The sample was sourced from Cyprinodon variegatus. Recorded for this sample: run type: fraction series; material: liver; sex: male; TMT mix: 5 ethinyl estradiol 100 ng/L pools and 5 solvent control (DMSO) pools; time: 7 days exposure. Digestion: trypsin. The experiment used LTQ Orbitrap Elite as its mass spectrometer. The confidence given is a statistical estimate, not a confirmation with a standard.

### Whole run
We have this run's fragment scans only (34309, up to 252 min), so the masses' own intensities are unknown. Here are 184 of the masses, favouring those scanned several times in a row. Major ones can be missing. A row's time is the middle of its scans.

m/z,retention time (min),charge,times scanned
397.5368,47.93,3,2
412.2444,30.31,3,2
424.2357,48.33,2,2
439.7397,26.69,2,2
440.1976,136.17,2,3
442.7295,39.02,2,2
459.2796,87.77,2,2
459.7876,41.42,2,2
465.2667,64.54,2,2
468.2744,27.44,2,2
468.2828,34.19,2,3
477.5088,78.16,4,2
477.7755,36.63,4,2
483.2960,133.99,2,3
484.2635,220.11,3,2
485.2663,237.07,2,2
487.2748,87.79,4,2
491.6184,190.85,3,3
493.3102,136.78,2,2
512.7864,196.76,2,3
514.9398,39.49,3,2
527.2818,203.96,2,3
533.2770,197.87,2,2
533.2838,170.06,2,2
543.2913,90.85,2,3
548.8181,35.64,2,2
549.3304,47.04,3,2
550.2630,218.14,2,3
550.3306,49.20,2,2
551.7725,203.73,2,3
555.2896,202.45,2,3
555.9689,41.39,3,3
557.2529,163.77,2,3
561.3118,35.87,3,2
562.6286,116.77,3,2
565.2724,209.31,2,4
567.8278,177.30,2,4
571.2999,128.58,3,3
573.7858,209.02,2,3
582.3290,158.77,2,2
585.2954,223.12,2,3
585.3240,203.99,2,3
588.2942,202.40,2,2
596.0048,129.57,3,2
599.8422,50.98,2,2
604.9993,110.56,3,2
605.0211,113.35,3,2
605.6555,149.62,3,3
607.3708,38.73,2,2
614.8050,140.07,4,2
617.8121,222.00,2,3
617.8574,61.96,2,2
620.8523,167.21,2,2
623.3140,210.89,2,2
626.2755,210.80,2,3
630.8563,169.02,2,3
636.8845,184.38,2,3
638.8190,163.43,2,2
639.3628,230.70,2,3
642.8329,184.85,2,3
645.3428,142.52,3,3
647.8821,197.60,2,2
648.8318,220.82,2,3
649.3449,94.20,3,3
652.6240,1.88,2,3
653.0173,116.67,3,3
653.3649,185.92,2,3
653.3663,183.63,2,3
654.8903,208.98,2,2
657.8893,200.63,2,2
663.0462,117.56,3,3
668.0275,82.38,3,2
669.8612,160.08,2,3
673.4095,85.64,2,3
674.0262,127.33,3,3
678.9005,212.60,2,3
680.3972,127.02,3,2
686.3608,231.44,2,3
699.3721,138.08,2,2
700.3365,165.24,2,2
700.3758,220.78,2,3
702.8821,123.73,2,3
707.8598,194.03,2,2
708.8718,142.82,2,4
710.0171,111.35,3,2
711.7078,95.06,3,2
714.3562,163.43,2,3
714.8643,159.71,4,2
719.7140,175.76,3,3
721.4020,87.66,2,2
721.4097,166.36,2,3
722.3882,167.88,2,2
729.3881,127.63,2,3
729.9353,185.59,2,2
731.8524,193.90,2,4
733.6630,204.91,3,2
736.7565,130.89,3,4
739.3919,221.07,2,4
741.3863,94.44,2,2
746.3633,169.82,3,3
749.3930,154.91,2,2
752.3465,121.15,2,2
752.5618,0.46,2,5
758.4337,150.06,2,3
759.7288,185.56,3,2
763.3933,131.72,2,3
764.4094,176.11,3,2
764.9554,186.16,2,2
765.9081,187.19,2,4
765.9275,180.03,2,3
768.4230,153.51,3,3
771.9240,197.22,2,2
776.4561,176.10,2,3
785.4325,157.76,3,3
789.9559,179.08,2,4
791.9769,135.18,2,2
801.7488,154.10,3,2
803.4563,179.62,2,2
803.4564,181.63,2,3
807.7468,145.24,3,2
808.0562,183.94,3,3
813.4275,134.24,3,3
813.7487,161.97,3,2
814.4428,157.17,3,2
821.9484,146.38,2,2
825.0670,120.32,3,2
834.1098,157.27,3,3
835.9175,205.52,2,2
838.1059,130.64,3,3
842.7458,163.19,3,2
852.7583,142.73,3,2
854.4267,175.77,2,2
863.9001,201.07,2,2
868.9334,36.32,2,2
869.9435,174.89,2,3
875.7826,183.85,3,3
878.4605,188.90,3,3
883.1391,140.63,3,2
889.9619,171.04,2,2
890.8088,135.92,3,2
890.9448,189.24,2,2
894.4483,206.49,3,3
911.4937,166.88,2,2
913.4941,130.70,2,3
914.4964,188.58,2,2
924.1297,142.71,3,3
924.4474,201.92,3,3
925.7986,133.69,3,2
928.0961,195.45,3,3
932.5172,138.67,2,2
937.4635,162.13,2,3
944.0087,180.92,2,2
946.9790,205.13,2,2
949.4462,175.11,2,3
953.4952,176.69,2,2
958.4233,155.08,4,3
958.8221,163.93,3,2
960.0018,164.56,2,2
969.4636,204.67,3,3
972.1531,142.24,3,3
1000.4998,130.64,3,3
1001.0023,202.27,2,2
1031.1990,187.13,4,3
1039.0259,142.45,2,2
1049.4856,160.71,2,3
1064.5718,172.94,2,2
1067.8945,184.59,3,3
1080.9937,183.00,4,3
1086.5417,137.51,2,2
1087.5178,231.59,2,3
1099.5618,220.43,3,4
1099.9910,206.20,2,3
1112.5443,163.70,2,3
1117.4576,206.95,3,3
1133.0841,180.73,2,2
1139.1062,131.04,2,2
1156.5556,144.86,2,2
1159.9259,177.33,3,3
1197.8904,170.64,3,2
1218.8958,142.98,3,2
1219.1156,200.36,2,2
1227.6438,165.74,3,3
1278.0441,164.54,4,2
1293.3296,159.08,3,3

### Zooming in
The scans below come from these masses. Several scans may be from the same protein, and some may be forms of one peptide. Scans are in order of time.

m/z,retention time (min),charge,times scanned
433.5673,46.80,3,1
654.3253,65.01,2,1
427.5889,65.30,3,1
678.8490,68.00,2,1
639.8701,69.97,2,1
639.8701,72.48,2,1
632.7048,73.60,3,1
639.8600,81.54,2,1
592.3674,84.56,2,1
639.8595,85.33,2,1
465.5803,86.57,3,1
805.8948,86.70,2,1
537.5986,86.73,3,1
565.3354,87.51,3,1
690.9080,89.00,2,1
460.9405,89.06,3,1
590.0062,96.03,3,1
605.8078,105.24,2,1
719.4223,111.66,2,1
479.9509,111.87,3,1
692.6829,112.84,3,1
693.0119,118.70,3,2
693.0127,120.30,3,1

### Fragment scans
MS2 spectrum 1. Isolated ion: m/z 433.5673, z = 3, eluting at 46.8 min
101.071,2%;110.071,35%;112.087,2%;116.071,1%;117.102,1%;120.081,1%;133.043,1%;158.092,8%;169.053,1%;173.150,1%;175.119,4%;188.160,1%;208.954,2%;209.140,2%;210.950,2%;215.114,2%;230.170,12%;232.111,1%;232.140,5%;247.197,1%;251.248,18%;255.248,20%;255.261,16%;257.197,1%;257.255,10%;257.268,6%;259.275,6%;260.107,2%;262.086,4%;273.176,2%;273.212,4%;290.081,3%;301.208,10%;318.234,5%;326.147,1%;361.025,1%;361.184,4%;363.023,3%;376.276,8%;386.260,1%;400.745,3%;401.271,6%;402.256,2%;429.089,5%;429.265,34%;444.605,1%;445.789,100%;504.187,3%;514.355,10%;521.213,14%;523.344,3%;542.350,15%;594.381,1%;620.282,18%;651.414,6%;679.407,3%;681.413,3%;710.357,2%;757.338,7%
Top candidate: [+229.1629]-AQLHVC[+57.0215]EGR (prob. 0.99)
Interpreted peaks:
101.071 imm. Q
110.071 imm. H
112.087 imm. R-NH3
133.043 imm. C(cam)
158.092 y1-NH3
175.119 y1
215.114 y2-NH3
230.170 whole tag
232.111 internal VC[+57.0215]-CO
232.140 y2
260.107 internal VC[+57.0215]
262.086 internal C[+57.0215]E-CO
273.212 a1
290.081 internal C[+57.0215]E
301.208 b1
361.184 y3
401.271 a2
429.265 b2
504.187 y4-NH3
514.355 a3
521.213 y4
542.350 b3
620.282 y5
651.414 a4
679.407 b4
757.338 y6

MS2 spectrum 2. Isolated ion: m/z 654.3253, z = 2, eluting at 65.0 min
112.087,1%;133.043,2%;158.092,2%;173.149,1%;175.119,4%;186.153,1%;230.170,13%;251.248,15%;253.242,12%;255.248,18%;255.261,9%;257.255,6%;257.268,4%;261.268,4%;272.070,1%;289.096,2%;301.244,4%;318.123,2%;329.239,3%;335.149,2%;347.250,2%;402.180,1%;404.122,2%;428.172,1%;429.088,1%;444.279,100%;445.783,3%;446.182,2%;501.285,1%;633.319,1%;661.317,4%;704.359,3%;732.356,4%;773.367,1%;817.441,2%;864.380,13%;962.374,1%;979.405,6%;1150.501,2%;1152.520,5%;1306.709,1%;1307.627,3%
Top candidate: [+229.1629]-VN[+0.9840]GC[+57.0215]AIQC[+57.0215]R (prob. 0.99)
Interpreted peaks:
112.087 imm. R-NH3
133.043 imm. C(cam)
158.092 y1-NH3
175.119 y1
230.170 whole tag
301.244 a1
318.123 y2-NH3
329.239 b1
335.149 y2
446.182 y3-NH3
501.285 b3
633.319 a4
661.317 b4
704.359 a5
732.356 b5
864.380 y7
962.374 y8-NH3
979.405 y8

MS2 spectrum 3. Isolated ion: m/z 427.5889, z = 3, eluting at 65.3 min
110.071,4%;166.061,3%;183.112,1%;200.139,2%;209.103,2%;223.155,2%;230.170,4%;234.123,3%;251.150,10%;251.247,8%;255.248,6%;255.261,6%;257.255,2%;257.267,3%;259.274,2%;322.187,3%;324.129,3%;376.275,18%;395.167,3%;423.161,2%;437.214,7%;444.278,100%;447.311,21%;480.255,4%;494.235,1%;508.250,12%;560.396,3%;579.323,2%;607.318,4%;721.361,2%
Top candidate: LHADAVNLAK[+229.1629] (prob. 0.99)
Interpreted peaks:
110.071 imm. H
223.155 a2
230.170 whole tag
251.150 b2
322.187 b3
324.129 internal HAD
376.275 y1
395.167 internal HADA
437.214 b4
447.311 y2
480.255 a5
508.250 b5
560.396 y3
579.323 a6
607.318 b6
721.361 b7

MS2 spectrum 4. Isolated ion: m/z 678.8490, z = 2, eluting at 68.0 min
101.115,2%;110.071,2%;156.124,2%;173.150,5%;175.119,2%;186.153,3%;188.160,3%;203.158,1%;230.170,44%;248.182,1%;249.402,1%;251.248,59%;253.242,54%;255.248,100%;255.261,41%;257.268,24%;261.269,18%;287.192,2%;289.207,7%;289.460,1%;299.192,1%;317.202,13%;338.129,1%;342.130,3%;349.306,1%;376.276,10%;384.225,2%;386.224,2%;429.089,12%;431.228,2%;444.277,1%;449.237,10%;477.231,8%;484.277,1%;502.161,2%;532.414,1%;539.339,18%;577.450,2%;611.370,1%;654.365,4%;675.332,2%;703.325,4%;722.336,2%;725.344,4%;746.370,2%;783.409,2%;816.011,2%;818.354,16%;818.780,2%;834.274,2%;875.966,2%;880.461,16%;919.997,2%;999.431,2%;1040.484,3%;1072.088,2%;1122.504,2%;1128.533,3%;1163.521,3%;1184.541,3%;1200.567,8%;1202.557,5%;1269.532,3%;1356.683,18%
Top candidate: [+229.1629]-SC[+57.0215]PEDYK[+229.1629] (prob. 0.99)
Interpreted peaks:
230.170 whole tag
289.207 a1
317.202 b1
376.276 y1
449.237 a2
477.231 b2
539.339 y2
654.365 y3
675.332 a4
703.325 b4
783.409 y4
818.354 b5
880.461 y5
1040.484 y6
1356.683 precursor

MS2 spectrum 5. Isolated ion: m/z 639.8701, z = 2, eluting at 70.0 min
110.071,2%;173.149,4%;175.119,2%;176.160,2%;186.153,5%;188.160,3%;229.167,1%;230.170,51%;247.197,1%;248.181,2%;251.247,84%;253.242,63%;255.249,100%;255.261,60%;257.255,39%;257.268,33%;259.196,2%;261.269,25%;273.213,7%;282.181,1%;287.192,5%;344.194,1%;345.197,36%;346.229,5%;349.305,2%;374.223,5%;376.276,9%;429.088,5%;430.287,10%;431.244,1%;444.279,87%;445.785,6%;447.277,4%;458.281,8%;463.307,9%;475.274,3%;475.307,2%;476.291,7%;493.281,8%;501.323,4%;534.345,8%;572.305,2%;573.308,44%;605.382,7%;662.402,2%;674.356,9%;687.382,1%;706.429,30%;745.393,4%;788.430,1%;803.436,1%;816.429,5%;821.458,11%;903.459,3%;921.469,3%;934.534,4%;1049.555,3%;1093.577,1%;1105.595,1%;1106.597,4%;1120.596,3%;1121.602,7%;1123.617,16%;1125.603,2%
Top candidate: [+229.1629]-DLN[+0.9840]TAASK[+229.1629] (prob. 0.99)
Interpreted peaks:
230.170 whole tag
345.197 b1
376.276 y1
430.287 a2
458.281 b2
463.307 y2
534.345 y3
573.308 b3
605.382 y4
674.356 b4
706.429 y5
745.393 b5
788.430 a6
816.429 b6
821.458 y6
903.459 b7
934.534 y7

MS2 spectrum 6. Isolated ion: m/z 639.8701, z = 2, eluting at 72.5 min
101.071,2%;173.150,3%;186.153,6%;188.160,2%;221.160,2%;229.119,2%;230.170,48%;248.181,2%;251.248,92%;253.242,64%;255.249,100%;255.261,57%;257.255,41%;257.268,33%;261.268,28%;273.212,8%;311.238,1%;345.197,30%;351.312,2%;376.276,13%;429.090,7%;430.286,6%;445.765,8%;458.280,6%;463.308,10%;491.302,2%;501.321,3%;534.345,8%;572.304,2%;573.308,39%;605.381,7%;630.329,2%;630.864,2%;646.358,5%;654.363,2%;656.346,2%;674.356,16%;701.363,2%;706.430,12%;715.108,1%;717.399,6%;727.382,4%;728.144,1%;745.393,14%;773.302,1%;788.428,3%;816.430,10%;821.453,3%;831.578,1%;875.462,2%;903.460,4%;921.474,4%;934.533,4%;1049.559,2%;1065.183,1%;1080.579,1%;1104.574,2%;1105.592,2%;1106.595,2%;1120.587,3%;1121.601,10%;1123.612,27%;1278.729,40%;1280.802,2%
Same precursor as scan 5, but 3 min later. Shared peaks include scan 5's b7, y1, y2, y3, y4, y5, y6 and y7.
Top candidate: [+229.1629]-DLN[+0.9840]TAASK[+229.1629] (prob. 0.99)
Interpreted peaks:
230.170 whole tag
345.197 b1
376.276 y1
430.286 a2
458.280 b2
463.308 y2
534.345 y3
573.308 b3
605.381 y4
630.864 precursor-H2O 2+
646.358 a4
656.346 b4-H2O
674.356 b4
706.430 y5
717.399 a5
727.382 b5-H2O
745.393 b5
816.430 b6
821.453 y6
875.462 a7
903.460 b7
934.533 y7
1278.729 precursor

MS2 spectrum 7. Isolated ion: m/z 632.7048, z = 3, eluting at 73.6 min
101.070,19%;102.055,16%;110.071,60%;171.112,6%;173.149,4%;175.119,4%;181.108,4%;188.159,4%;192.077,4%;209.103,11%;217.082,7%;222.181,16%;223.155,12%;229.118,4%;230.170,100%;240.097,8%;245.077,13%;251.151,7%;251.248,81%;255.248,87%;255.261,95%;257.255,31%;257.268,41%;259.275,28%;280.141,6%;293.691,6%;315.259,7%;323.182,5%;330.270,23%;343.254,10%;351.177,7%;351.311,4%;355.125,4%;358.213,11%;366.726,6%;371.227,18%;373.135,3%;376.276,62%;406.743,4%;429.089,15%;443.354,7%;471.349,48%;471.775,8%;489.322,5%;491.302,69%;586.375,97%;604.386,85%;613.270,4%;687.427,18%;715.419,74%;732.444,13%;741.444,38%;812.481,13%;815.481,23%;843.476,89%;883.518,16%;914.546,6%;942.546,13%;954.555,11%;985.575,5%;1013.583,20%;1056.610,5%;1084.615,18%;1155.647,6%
Top candidate: K[+229.1629]LDEQVAAAHLDK[+229.1629] (prob. 0.98)
Interpreted peaks:
101.070 imm. Q
102.055 imm. E
110.071 imm. H
171.112 internal VA
181.108 internal AH-CO
209.103 internal AH
217.082 internal DE-CO
223.155 internal HL-CO
229.118 internal LD
230.170 whole tag
245.077 internal DE
251.151 internal HL
280.141 internal AAH
293.691 b3 2+
330.270 a1
351.177 internal AAAH
355.125 internal DEQ-H2O
358.213 b4 2+
371.227 y4 2+
373.135 internal DEQ
376.276 y1
406.743 y5 2+
443.354 a2
471.349 b2
471.775 b6 2+
491.302 y2
586.375 b3
604.386 y3
687.427 a4
715.419 b4
741.444 y4
812.481 y5
815.481 a5
843.476 b5
883.518 y6
914.546 a6
942.546 b6
954.555 y7
1013.583 b7
1084.615 b8
1155.647 b9

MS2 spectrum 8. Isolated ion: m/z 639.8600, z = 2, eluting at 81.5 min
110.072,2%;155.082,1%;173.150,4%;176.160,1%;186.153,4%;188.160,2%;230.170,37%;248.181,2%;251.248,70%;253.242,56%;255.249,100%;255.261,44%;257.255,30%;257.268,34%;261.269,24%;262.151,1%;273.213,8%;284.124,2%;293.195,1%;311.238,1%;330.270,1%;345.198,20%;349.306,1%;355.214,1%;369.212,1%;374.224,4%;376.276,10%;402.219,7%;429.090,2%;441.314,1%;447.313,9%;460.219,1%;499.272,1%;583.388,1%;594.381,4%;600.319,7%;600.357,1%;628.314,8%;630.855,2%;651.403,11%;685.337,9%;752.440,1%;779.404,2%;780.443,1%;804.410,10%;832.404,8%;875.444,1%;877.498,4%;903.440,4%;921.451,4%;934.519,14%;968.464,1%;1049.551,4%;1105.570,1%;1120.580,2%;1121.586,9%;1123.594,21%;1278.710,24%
Top candidate: [+229.1629]-DGPEGFAK[+229.1629] (prob. 0.99)
Interpreted peaks:
230.170 whole tag
345.198 b1
374.224 a2
376.276 y1
402.219 b2
447.313 y2
499.272 b3
594.381 y3
600.319 a4
628.314 b4
630.855 precursor-H2O 2+
651.403 y4
685.337 b5
780.443 y5
804.410 a6
832.404 b6
875.444 a7
877.498 y6
903.440 b7
934.519 y7
1278.710 precursor

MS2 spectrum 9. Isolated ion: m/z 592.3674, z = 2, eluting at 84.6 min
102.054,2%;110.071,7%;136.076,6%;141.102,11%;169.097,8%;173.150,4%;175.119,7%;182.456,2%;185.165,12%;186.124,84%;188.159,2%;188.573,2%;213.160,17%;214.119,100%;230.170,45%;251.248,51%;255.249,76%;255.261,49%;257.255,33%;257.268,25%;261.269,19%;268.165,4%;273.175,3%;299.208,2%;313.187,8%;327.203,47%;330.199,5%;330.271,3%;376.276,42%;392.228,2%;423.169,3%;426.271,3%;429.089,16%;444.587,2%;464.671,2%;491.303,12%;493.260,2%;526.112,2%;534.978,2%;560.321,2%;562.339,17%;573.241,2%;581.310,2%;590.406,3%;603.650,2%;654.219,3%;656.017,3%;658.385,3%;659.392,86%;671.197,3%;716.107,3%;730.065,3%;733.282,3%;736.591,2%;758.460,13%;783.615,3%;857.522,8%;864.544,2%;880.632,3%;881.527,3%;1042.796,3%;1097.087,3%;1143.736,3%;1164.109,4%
Top candidate: NVIVVPADK[+229.1629] (prob. 0.99)
Interpreted peaks:
141.102 internal PA-CO
169.097 internal PA
185.165 internal VI-CO
186.124 a2
213.160 internal VI
214.119 b2
230.170 whole tag
268.165 internal VPA
299.208 a3
327.203 b3
330.199 y4 2+
376.276 y1
426.271 b4
491.303 y2
562.339 y3
659.392 y4
758.460 y5
857.522 y6

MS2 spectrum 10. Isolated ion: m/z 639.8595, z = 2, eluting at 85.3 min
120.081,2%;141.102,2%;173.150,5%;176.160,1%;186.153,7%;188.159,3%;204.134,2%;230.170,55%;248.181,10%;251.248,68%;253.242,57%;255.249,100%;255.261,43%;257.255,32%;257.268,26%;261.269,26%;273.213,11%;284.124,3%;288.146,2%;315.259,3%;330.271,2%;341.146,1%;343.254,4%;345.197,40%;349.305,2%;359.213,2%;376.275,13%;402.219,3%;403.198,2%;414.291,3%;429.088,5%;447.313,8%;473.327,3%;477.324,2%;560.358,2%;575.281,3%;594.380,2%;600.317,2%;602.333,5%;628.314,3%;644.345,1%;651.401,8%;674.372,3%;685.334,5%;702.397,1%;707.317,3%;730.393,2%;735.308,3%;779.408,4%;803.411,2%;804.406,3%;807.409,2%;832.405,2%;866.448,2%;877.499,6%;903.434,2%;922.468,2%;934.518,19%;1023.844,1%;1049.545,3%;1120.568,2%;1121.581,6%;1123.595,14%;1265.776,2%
The same precursor as scan 8, but 4 min later. Recurring here: that scan's b6, b7, y1, y2, y3, y4, y6 and y7.
Top candidate: [+229.1629]-DGPEGFAK[+229.1629] (prob. 0.99)
Interpreted peaks:
120.081 imm. F
230.170 whole tag
345.197 b1
376.275 y1
402.219 b2
447.313 y2
594.380 y3
600.317 a4
628.314 b4
651.401 y4
685.334 b5
804.406 a6
832.405 b6
877.499 y6
903.434 b7
934.518 y7

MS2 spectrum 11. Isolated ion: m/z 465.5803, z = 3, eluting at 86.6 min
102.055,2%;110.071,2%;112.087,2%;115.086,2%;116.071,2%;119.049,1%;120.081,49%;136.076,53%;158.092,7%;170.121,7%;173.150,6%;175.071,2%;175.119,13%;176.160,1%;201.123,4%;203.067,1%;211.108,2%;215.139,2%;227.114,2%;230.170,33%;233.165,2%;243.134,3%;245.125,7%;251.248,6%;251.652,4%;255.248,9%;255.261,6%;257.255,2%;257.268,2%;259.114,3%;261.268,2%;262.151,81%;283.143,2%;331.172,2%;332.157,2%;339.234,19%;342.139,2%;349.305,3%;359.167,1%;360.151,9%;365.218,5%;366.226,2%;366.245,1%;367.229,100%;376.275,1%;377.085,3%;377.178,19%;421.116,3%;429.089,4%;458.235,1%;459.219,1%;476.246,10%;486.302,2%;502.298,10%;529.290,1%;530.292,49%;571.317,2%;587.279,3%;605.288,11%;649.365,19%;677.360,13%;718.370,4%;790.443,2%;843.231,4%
Top candidate: [+229.1629]-HYFIEVN[+0.9840]SR (prob. 0.99)
Interpreted peaks:
102.055 imm. E
110.071 imm. H
112.087 imm. R-NH3
120.081 imm. F
136.076 imm. Y
158.092 y1-NH3
175.071 internal N[+0.9840]S-CO
175.119 y1
203.067 internal N[+0.9840]S
215.139 internal IE-CO
230.170 whole tag
243.134 internal IE
245.125 y2-NH3
262.151 y2
339.234 a1
359.167 y3-H2O
360.151 y3-NH3
367.229 b1
377.178 y3
458.235 y4-H2O
459.219 y4-NH3
476.246 y4
502.298 a2
530.292 b2
587.279 y5-H2O
605.288 y5
649.365 a3
677.360 b3
718.370 y6
790.443 b4

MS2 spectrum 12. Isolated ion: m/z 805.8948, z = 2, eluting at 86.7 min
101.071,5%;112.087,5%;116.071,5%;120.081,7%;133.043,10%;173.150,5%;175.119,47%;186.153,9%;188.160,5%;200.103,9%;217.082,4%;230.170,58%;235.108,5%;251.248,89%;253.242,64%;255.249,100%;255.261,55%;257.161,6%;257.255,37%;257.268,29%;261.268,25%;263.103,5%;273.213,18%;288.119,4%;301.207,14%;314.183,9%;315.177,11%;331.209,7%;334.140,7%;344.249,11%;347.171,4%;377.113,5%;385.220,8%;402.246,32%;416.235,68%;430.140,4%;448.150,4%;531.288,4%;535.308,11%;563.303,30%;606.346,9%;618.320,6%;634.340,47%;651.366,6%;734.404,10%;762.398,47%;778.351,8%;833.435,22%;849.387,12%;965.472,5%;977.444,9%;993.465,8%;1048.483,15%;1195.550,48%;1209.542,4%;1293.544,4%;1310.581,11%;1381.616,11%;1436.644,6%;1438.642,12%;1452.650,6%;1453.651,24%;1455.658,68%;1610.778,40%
Top candidate: [+229.1629]-ADFAQAC[+57.0215]SEAGVR (prob. 0.99)
Interpreted peaks:
101.071 imm. Q
112.087 imm. R-NH3
120.081 imm. F
133.043 imm. C(cam)
175.119 y1
230.170 whole tag
257.161 y2-NH3
273.213 a1
288.119 internal SEA
301.207 b1
314.183 y3-NH3
331.209 y3
334.140 internal DFA
347.171 internal FAQ
377.113 internal C[+57.0215]SE
385.220 y4-NH3
402.246 y4
416.235 b2
448.150 internal AC[+57.0215]SE
531.288 y5
535.308 a3
563.303 b3
606.346 a4
618.320 y6
634.340 b4
734.404 a5
762.398 b5
778.351 y7
833.435 b6
849.387 y8
965.472 a7
977.444 y9
993.465 b7
1048.483 y10
1195.550 y11
1209.542 b9
1293.544 y12-NH3
1310.581 y12
1610.778 precursor

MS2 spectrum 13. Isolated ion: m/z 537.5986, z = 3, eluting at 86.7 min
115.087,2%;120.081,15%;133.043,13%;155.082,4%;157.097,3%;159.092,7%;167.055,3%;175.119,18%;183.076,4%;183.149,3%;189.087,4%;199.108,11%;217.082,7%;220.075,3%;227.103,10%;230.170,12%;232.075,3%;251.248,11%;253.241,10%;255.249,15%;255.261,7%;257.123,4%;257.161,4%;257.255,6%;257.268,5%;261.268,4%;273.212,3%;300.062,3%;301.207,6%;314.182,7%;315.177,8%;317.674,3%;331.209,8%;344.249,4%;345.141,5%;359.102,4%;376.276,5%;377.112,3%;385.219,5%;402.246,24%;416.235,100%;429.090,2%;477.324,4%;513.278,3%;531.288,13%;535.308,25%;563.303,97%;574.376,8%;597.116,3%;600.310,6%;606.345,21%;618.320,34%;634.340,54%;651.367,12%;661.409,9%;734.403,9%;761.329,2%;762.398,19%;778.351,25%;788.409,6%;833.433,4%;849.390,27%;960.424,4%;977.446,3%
Same neutral mass as scan 12, at another charge and at about the same time. Shared peaks include scan 12's y1, y3, y4, y5, y6, y7, y8 and y9.
Top candidate: [+229.1629]-ADFAQAC[+57.0215]SEAGVR (prob. 0.99)
Interpreted peaks:
120.081 imm. F
133.043 imm. C(cam)
157.097 internal GV
175.119 y1
189.087 internal SE-CO
217.082 internal SE
230.170 whole tag
232.075 internal AC[+57.0215]
257.161 y2-NH3
273.212 a1
301.207 b1
314.182 y3-NH3
331.209 y3
345.141 internal SEAG
359.102 internal C[+57.0215]SE-H2O
377.112 internal C[+57.0215]SE
385.219 y4-NH3
402.246 y4
416.235 b2
513.278 y5-H2O
531.288 y5
535.308 a3
563.303 b3
600.310 y6-H2O
606.345 a4
618.320 y6
634.340 b4
734.403 a5
761.329 y7-NH3
762.398 b5
778.351 y7
833.433 b6
849.390 y8
960.424 y9-NH3
977.446 y9

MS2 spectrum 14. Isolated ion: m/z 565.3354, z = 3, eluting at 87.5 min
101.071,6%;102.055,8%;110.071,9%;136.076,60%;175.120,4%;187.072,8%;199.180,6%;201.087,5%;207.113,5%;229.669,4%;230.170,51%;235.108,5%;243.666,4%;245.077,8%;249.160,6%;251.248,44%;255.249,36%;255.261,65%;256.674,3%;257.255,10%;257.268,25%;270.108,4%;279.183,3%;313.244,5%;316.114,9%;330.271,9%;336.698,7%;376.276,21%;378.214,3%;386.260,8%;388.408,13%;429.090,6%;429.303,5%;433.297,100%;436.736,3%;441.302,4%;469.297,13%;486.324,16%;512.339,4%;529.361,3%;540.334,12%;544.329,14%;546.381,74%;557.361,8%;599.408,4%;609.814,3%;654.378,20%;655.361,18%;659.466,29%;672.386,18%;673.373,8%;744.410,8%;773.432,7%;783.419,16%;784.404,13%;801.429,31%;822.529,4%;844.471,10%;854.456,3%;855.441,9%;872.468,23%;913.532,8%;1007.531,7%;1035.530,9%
Top candidate: QK[+229.1629]ADEAYLIGK[+229.1629] (prob. 0.99)
Interpreted peaks:
101.071 a1
102.055 imm. E
136.076 imm. Y
187.072 internal AD
201.087 internal EA
207.113 internal AY-CO
230.170 whole tag
235.108 internal AY
243.666 b2 2+
245.077 internal DE
279.183 b3 2+
316.114 internal ADE
336.698 b4 2+
376.276 y1
429.303 internal K[+229.1629]A
433.297 y2
436.736 b6 2+
469.297 b2-NH3
486.324 b2
529.361 a3
540.334 b3-NH3
544.329 internal K[+229.1629]AD
546.381 y3
557.361 b3
654.378 b4-H2O
655.361 b4-NH3
659.466 y4
672.386 b4
673.373 internal K[+229.1629]ADE
773.432 a5
783.419 b5-H2O
784.404 b5-NH3
801.429 b5
822.529 y5
844.471 a6
854.456 b6-H2O
855.441 b6-NH3
872.468 b6
1007.531 a7
1035.530 b7

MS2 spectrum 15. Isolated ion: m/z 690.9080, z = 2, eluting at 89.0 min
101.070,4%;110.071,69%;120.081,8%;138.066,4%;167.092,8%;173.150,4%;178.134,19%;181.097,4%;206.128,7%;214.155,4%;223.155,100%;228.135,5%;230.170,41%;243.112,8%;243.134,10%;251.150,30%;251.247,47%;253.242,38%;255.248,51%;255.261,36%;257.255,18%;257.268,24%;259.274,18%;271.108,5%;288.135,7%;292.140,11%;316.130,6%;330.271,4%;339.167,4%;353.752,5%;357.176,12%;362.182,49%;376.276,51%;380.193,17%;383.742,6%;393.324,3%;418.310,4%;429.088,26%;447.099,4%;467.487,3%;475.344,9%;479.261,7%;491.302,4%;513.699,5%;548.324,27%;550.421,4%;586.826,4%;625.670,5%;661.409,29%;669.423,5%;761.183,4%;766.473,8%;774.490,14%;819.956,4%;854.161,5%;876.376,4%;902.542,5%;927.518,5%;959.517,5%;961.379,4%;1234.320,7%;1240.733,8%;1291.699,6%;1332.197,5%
Top candidate: HIEVQILGDK[+229.1629] (prob. 0.99)
Interpreted peaks:
101.070 imm. Q
110.071 imm. H
223.155 a2
228.135 internal VQ
230.170 whole tag
243.134 internal IE
251.150 b2
339.167 internal EVQ-H2O
357.176 internal EVQ
362.182 b3-H2O
376.276 y1
380.193 b3
479.261 b4
491.302 y2
548.324 y3
661.409 y4
774.490 y5

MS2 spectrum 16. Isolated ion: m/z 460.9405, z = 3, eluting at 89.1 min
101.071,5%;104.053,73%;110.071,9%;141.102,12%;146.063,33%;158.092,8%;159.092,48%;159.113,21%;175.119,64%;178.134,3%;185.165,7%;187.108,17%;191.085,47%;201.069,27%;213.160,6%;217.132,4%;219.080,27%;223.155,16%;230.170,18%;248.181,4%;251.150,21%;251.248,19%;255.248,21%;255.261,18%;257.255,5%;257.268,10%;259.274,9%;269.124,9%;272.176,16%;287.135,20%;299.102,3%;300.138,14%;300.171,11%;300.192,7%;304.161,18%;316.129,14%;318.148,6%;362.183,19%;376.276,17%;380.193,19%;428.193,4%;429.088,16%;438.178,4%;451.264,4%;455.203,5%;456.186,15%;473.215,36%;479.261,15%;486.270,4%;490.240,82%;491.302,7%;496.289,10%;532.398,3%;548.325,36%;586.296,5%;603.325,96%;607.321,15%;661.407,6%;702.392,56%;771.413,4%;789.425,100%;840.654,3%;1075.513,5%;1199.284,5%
The same neutral mass as scan 15, at another charge and at about the same time. Shared peaks include that scan's b2, b3, b4, y1, y2, y3 and y4.
Top candidate: HIEVQILGDK[+229.1629] (prob. 0.99)
Interpreted peaks:
101.071 imm. Q
110.071 imm. H
223.155 a2
230.170 whole tag
251.150 b2
304.161 b5 2+
362.183 b3-H2O
376.276 y1
380.193 b3
451.264 a4
479.261 b4
491.302 y2
548.325 y3
607.321 b5
661.407 y4
702.392 b6-H2O

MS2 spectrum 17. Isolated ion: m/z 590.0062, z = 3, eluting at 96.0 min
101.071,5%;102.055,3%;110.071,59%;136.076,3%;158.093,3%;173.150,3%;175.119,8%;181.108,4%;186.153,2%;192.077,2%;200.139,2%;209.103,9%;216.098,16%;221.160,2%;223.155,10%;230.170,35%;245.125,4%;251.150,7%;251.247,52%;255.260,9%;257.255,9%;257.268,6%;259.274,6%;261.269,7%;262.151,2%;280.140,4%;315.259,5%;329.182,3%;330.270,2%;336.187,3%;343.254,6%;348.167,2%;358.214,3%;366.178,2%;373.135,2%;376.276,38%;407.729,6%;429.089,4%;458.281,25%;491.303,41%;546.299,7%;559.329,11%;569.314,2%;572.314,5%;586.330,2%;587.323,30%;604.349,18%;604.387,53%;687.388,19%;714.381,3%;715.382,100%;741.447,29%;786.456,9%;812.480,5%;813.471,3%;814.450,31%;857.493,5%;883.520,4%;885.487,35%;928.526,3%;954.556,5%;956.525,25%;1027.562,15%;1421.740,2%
Compared with scan 7, the neutral mass is about 128.10 Da lighter. Shared peaks include scan 7's y1, y2, y3, y4, y5, y6 and y7. Shifted by that mass: that scan's b2 to 343.254 (b1 here), b3 to 458.281 (b2 here), b4 to 587.323 (b3 here), b5 to 715.382 (b4 here), b6 to 814.450 (b5 here).
Top candidate: [+229.1629]-LDEQVAAAHLDK[+229.1629] (prob. 0.99)
Interpreted peaks:
101.071 imm. Q
102.055 imm. E
110.071 imm. H
181.108 internal AH-CO
209.103 internal AH
223.155 internal HL-CO
230.170 whole tag
251.150 internal HL
280.140 internal AAH
315.259 a1
343.254 b1
366.178 internal HLD
373.135 internal DEQ
376.276 y1
458.281 b2
491.303 y2
559.329 a3
569.314 b3-H2O
587.323 b3
604.387 y3
687.388 a4
715.382 b4
741.447 y4
786.456 a5
812.480 y5
814.450 b5
857.493 a6
883.520 y6
885.487 b6
928.526 a7
954.556 y7
956.525 b7
1027.562 b8

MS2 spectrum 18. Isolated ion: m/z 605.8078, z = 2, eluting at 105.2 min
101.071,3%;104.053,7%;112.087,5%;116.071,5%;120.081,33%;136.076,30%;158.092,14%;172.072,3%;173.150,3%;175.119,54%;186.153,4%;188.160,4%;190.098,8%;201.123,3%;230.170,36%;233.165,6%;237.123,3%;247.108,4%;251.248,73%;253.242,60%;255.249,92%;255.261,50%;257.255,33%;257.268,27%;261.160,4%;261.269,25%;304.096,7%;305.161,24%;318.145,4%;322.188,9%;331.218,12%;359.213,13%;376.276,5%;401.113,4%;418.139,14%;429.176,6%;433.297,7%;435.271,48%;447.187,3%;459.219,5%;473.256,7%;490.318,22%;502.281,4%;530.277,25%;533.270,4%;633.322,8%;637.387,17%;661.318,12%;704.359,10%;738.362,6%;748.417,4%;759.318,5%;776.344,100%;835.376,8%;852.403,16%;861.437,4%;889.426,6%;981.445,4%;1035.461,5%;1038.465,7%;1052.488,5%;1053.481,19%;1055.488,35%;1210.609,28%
Top candidate: [+229.1629]-ENGMDIFR (prob. 0.99)
Interpreted peaks:
104.053 imm. M
112.087 imm. R-NH3
120.081 imm. F
158.092 y1-NH3
175.119 y1
230.170 whole tag
304.096 internal GMD
305.161 y2-NH3
322.188 y2
331.218 a1
359.213 b1
418.139 internal NGMD
435.271 y3
473.256 b2
502.281 a3
530.277 b3
533.270 y4-NH3
633.322 a4
661.318 b4
738.362 y6
759.318 b5-NH3
776.344 b5
835.376 y7-NH3
852.403 y7
861.437 a6
889.426 b6
1210.609 precursor

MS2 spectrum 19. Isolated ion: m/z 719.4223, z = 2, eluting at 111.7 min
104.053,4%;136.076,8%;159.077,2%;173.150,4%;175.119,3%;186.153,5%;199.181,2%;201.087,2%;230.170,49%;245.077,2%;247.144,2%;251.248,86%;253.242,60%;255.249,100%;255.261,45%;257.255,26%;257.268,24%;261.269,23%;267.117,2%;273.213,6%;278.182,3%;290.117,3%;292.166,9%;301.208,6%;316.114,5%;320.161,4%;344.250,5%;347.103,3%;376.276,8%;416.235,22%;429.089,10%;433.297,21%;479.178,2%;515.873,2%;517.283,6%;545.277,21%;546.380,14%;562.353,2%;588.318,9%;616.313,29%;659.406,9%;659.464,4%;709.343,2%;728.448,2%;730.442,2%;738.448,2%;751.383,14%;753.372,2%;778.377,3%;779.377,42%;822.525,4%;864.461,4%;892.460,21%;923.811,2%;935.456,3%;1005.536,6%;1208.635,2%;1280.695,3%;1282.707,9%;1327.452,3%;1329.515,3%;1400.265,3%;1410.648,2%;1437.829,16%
Compared with scan 14, this peptide measures about 256.15 Da lighter. The peaks in common include scan 14's y1, y2, y3, y4 and y5. Moved by the same mass: scan 14's b3 to 301.208 (b1 here), b4 to 416.235 (b2 here), b5 to 545.277 (b3 here), b6 to 616.313 (b4 here), b7 to 779.377 (b5 here).
Top candidate: [+229.1629]-ADEAYLIGK[+229.1629] (prob. 0.99)
Interpreted peaks:
136.076 imm. Y
230.170 whole tag
273.213 a1
301.208 b1
316.114 internal DEA
376.276 y1
416.235 b2
433.297 y2
479.178 internal DEAY
517.283 a3
545.277 b3
546.380 y3
588.318 a4
616.313 b4
659.464 y4
751.383 a5
779.377 b5
822.525 y5
864.461 a6
892.460 b6
1005.536 b7
1437.829 precursor

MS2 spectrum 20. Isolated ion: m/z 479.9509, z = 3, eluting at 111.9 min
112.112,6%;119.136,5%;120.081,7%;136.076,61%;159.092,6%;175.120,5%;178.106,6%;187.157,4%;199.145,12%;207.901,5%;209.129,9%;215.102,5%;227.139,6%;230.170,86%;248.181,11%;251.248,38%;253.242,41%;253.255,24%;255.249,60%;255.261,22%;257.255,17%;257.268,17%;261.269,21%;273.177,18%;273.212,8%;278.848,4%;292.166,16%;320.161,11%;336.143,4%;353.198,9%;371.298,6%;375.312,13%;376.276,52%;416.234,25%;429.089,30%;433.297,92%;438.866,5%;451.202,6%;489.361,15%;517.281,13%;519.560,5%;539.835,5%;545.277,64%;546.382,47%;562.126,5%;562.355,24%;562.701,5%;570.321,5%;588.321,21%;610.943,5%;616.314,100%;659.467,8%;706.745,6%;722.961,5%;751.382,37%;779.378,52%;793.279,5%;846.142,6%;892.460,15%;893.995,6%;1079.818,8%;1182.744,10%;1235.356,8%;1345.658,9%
Same neutral mass as scan 19, at another charge and at about the same time. Shared peaks include scan 19's b3, b4, b5, b6, y1, y2, y3 and y4.
Top candidate: [+229.1629]-ADEAYLIGK[+229.1629] (prob. 0.99)
Interpreted peaks:
136.076 imm. Y
230.170 whole tag
273.212 a1
376.276 y1
416.234 b2
433.297 y2
517.281 a3
545.277 b3
546.382 y3
588.321 a4
616.314 b4
659.467 y4
751.382 a5
779.378 b5
892.460 b6

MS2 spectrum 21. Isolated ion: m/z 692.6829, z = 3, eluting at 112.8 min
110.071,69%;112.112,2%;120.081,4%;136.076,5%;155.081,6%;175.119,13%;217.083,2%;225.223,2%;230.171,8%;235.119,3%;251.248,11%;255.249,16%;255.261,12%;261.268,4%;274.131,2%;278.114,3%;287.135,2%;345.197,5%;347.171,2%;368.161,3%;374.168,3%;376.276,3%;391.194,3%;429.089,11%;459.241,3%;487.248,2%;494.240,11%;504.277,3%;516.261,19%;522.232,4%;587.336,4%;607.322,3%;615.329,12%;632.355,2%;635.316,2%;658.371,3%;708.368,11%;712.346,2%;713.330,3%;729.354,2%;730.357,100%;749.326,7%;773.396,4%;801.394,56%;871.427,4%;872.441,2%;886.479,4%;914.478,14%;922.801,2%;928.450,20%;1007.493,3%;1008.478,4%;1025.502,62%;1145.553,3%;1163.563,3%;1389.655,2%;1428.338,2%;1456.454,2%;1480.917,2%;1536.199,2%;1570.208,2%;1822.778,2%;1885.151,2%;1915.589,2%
Top candidate: [+229.1629]-DNGVDAIHPGYGFLSER (prob. 0.99)
Interpreted peaks:
110.071 imm. H
120.081 imm. F
136.076 imm. Y
155.081 internal PG
175.119 y1
217.083 internal SE
230.171 whole tag
235.119 internal HP
278.114 internal GYG
287.135 y2-NH3
345.197 b1
368.161 internal YGF
374.168 y3-NH3
391.194 y3
459.241 b2
487.248 y4-NH3
504.277 y4
516.261 b3
522.232 internal PGYGF
587.336 a4
615.329 b4
635.316 internal PGYGFL
708.368 y6
712.346 b5-H2O
713.330 b5-NH3
730.357 b5
773.396 a6
801.394 b6
871.427 y7
886.479 a7
914.478 b7
928.450 y8
1007.493 y9-H2O
1008.478 y9-NH3
1025.502 y9

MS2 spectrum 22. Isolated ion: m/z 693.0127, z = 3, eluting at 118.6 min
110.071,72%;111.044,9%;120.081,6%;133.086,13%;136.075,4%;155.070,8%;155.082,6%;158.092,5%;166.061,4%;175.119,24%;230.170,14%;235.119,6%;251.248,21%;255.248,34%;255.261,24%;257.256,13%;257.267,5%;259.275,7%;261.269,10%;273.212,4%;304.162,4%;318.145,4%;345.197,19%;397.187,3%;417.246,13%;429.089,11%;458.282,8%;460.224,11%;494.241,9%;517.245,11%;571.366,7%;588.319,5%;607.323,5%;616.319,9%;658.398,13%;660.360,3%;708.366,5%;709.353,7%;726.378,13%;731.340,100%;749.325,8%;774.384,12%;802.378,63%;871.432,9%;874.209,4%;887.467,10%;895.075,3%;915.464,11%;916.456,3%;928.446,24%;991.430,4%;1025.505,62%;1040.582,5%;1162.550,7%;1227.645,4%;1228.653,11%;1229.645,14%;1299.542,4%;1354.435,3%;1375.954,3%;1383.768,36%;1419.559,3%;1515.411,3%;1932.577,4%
Against scan 21, this peptide measures about 0.99 Da heavier. The peaks in common include scan 21's b1, y1, y6, y7, y8 and y9. Moved by the same mass: that scan's b2 to 460.224, b3 to 517.245, b4 to 616.319, b5 to 731.340, b6 to 802.378.
Top candidate: [+229.1629]-DN[+0.9840]GVDAIHPGYGFLSER (prob. 0.99)
Interpreted peaks:
110.071 imm. H
120.081 imm. F
136.075 imm. Y
155.082 internal PG
158.092 y1-NH3
175.119 y1
230.170 whole tag
235.119 internal HP
304.162 y2
318.145 internal PGY
345.197 b1
460.224 b2
517.245 b3
588.319 a4
616.319 b4
708.366 y6
731.340 b5
774.384 a6
802.378 b6
871.432 y7
887.467 a7
915.464 b7
928.446 y8
1025.505 y9

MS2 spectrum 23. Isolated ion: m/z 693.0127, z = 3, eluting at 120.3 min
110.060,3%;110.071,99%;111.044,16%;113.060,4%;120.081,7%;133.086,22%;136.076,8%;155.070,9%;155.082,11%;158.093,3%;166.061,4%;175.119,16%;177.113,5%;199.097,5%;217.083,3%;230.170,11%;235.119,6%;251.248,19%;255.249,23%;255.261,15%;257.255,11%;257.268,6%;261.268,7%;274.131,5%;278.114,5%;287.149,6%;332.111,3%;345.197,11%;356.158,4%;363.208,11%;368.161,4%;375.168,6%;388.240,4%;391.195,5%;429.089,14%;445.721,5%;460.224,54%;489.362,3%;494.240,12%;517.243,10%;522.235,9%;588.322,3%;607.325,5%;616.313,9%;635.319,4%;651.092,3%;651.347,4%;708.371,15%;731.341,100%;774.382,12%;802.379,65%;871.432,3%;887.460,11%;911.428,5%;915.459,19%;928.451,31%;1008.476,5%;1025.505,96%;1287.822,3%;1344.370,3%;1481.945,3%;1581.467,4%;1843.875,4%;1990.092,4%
The same precursor as scan 22, but 2 min later. The peaks in common include that scan's b5, b6, b7, y1, y6, y7, y8 and y9.
Top candidate: [+229.1629]-DN[+0.9840]GVDAIHPGYGFLSER (prob. 0.99)
Interpreted peaks:
110.071 imm. H
120.081 imm. F
136.076 imm. Y
155.082 internal PG
158.093 y1-NH3
175.119 y1
217.083 internal SE
230.170 whole tag
235.119 internal HP
278.114 internal GYG
345.197 b1
368.161 internal YGF
375.168 internal PGYG
391.195 y3
460.224 b2
517.243 b3
522.235 internal PGYGF
588.322 a4
616.313 b4
635.319 internal PGYGFL
651.347 y5
708.371 y6
731.341 b5
774.382 a6
802.379 b6
871.432 y7
911.428 y8-NH3
915.459 b7
928.451 y8
1008.476 y9-NH3
1025.505 y9

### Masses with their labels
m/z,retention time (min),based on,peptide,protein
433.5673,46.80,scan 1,[+229.1629]-AQLHVC[+57.0215]EGR,Pyruvate carboxylase (A0A3Q2FYH2)
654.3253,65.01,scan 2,[+229.1629]-VN[+0.9840]GC[+57.0215]AIQC[+57.0215]R,Pyruvate carboxylase (A0A3Q2FYH2)
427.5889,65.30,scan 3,LHADAVNLAK[+229.1629],Pyruvate carboxylase (A0A3Q2FYH2)
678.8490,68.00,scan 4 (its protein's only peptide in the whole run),[+229.1629]-SC[+57.0215]PEDYK[+229.1629],"3'(2'),5'-bisphosphate nucleotidase 1 (A0A3Q2CAS0) (rests on one peptide)"
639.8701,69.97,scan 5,[+229.1629]-DLN[+0.9840]TAASK[+229.1629],Pyruvate carboxylase (A0A3Q2FYH2)
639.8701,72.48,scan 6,[+229.1629]-DLN[+0.9840]TAASK[+229.1629],Pyruvate carboxylase (A0A3Q2FYH2)
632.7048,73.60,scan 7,K[+229.1629]LDEQVAAAHLDK[+229.1629],adenosylhomocysteinase (A0A3Q2DK66)
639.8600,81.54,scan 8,[+229.1629]-DGPEGFAK[+229.1629],Pyruvate carboxylase (A0A3Q2FYH2)
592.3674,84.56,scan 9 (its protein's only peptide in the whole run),NVIVVPADK[+229.1629],Glutamate decarboxylase like 1 (A0A3Q2D713) (rests on one peptide)
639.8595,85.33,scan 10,[+229.1629]-DGPEGFAK[+229.1629],Pyruvate carboxylase (A0A3Q2FYH2)
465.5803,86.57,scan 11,[+229.1629]-HYFIEVN[+0.9840]SR,Pyruvate carboxylase (A0A3Q2FYH2)
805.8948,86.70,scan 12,[+229.1629]-ADFAQAC[+57.0215]SEAGVR,Pyruvate carboxylase (A0A3Q2FYH2)
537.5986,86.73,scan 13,[+229.1629]-ADFAQAC[+57.0215]SEAGVR,Pyruvate carboxylase (A0A3Q2FYH2)
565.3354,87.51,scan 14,QK[+229.1629]ADEAYLIGK[+229.1629],Pyruvate carboxylase (A0A3Q2FYH2)
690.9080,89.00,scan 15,HIEVQILGDK[+229.1629],Pyruvate carboxylase (A0A3Q2FYH2)
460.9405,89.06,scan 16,HIEVQILGDK[+229.1629],Pyruvate carboxylase (A0A3Q2FYH2)
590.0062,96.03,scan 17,[+229.1629]-LDEQVAAAHLDK[+229.1629],adenosylhomocysteinase (A0A3Q2DK66)
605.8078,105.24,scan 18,[+229.1629]-ENGMDIFR,Pyruvate carboxylase (A0A3Q2FYH2)
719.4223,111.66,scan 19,[+229.1629]-ADEAYLIGK[+229.1629],Pyruvate carboxylase (A0A3Q2FYH2)
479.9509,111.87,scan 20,[+229.1629]-ADEAYLIGK[+229.1629],Pyruvate carboxylase (A0A3Q2FYH2)
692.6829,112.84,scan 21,[+229.1629]-DNGVDAIHPGYGFLSER,Pyruvate carboxylase (A0A3Q2FYH2)
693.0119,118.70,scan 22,[+229.1629]-DN[+0.9840]GVDAIHPGYGFLSER,Pyruvate carboxylase (A0A3Q2FYH2)
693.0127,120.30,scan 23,[+229.1629]-DN[+0.9840]GVDAIHPGYGFLSER,Pyruvate carboxylase (A0A3Q2FYH2)

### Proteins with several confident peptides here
- Scans 1, 2, 3, 5, 6, 8, 10, 11, 12, 13, 14, 15, 16, 18, 19, 20, 21, 22 and 23: 12 peptides of Pyruvate carboxylase (A0A3Q2FYH2). These scans cover residues 79-89, 109-138, 245-254, 292-301, 321-329, 348-356, 370-378, 436-443, 549-556 and 669-676 of its 1180 residues.
- Scans 7 and 17: 2 peptides of adenosylhomocysteinase (A0A3Q2DK66). These scans cover residues 390-402 of its 433 residues.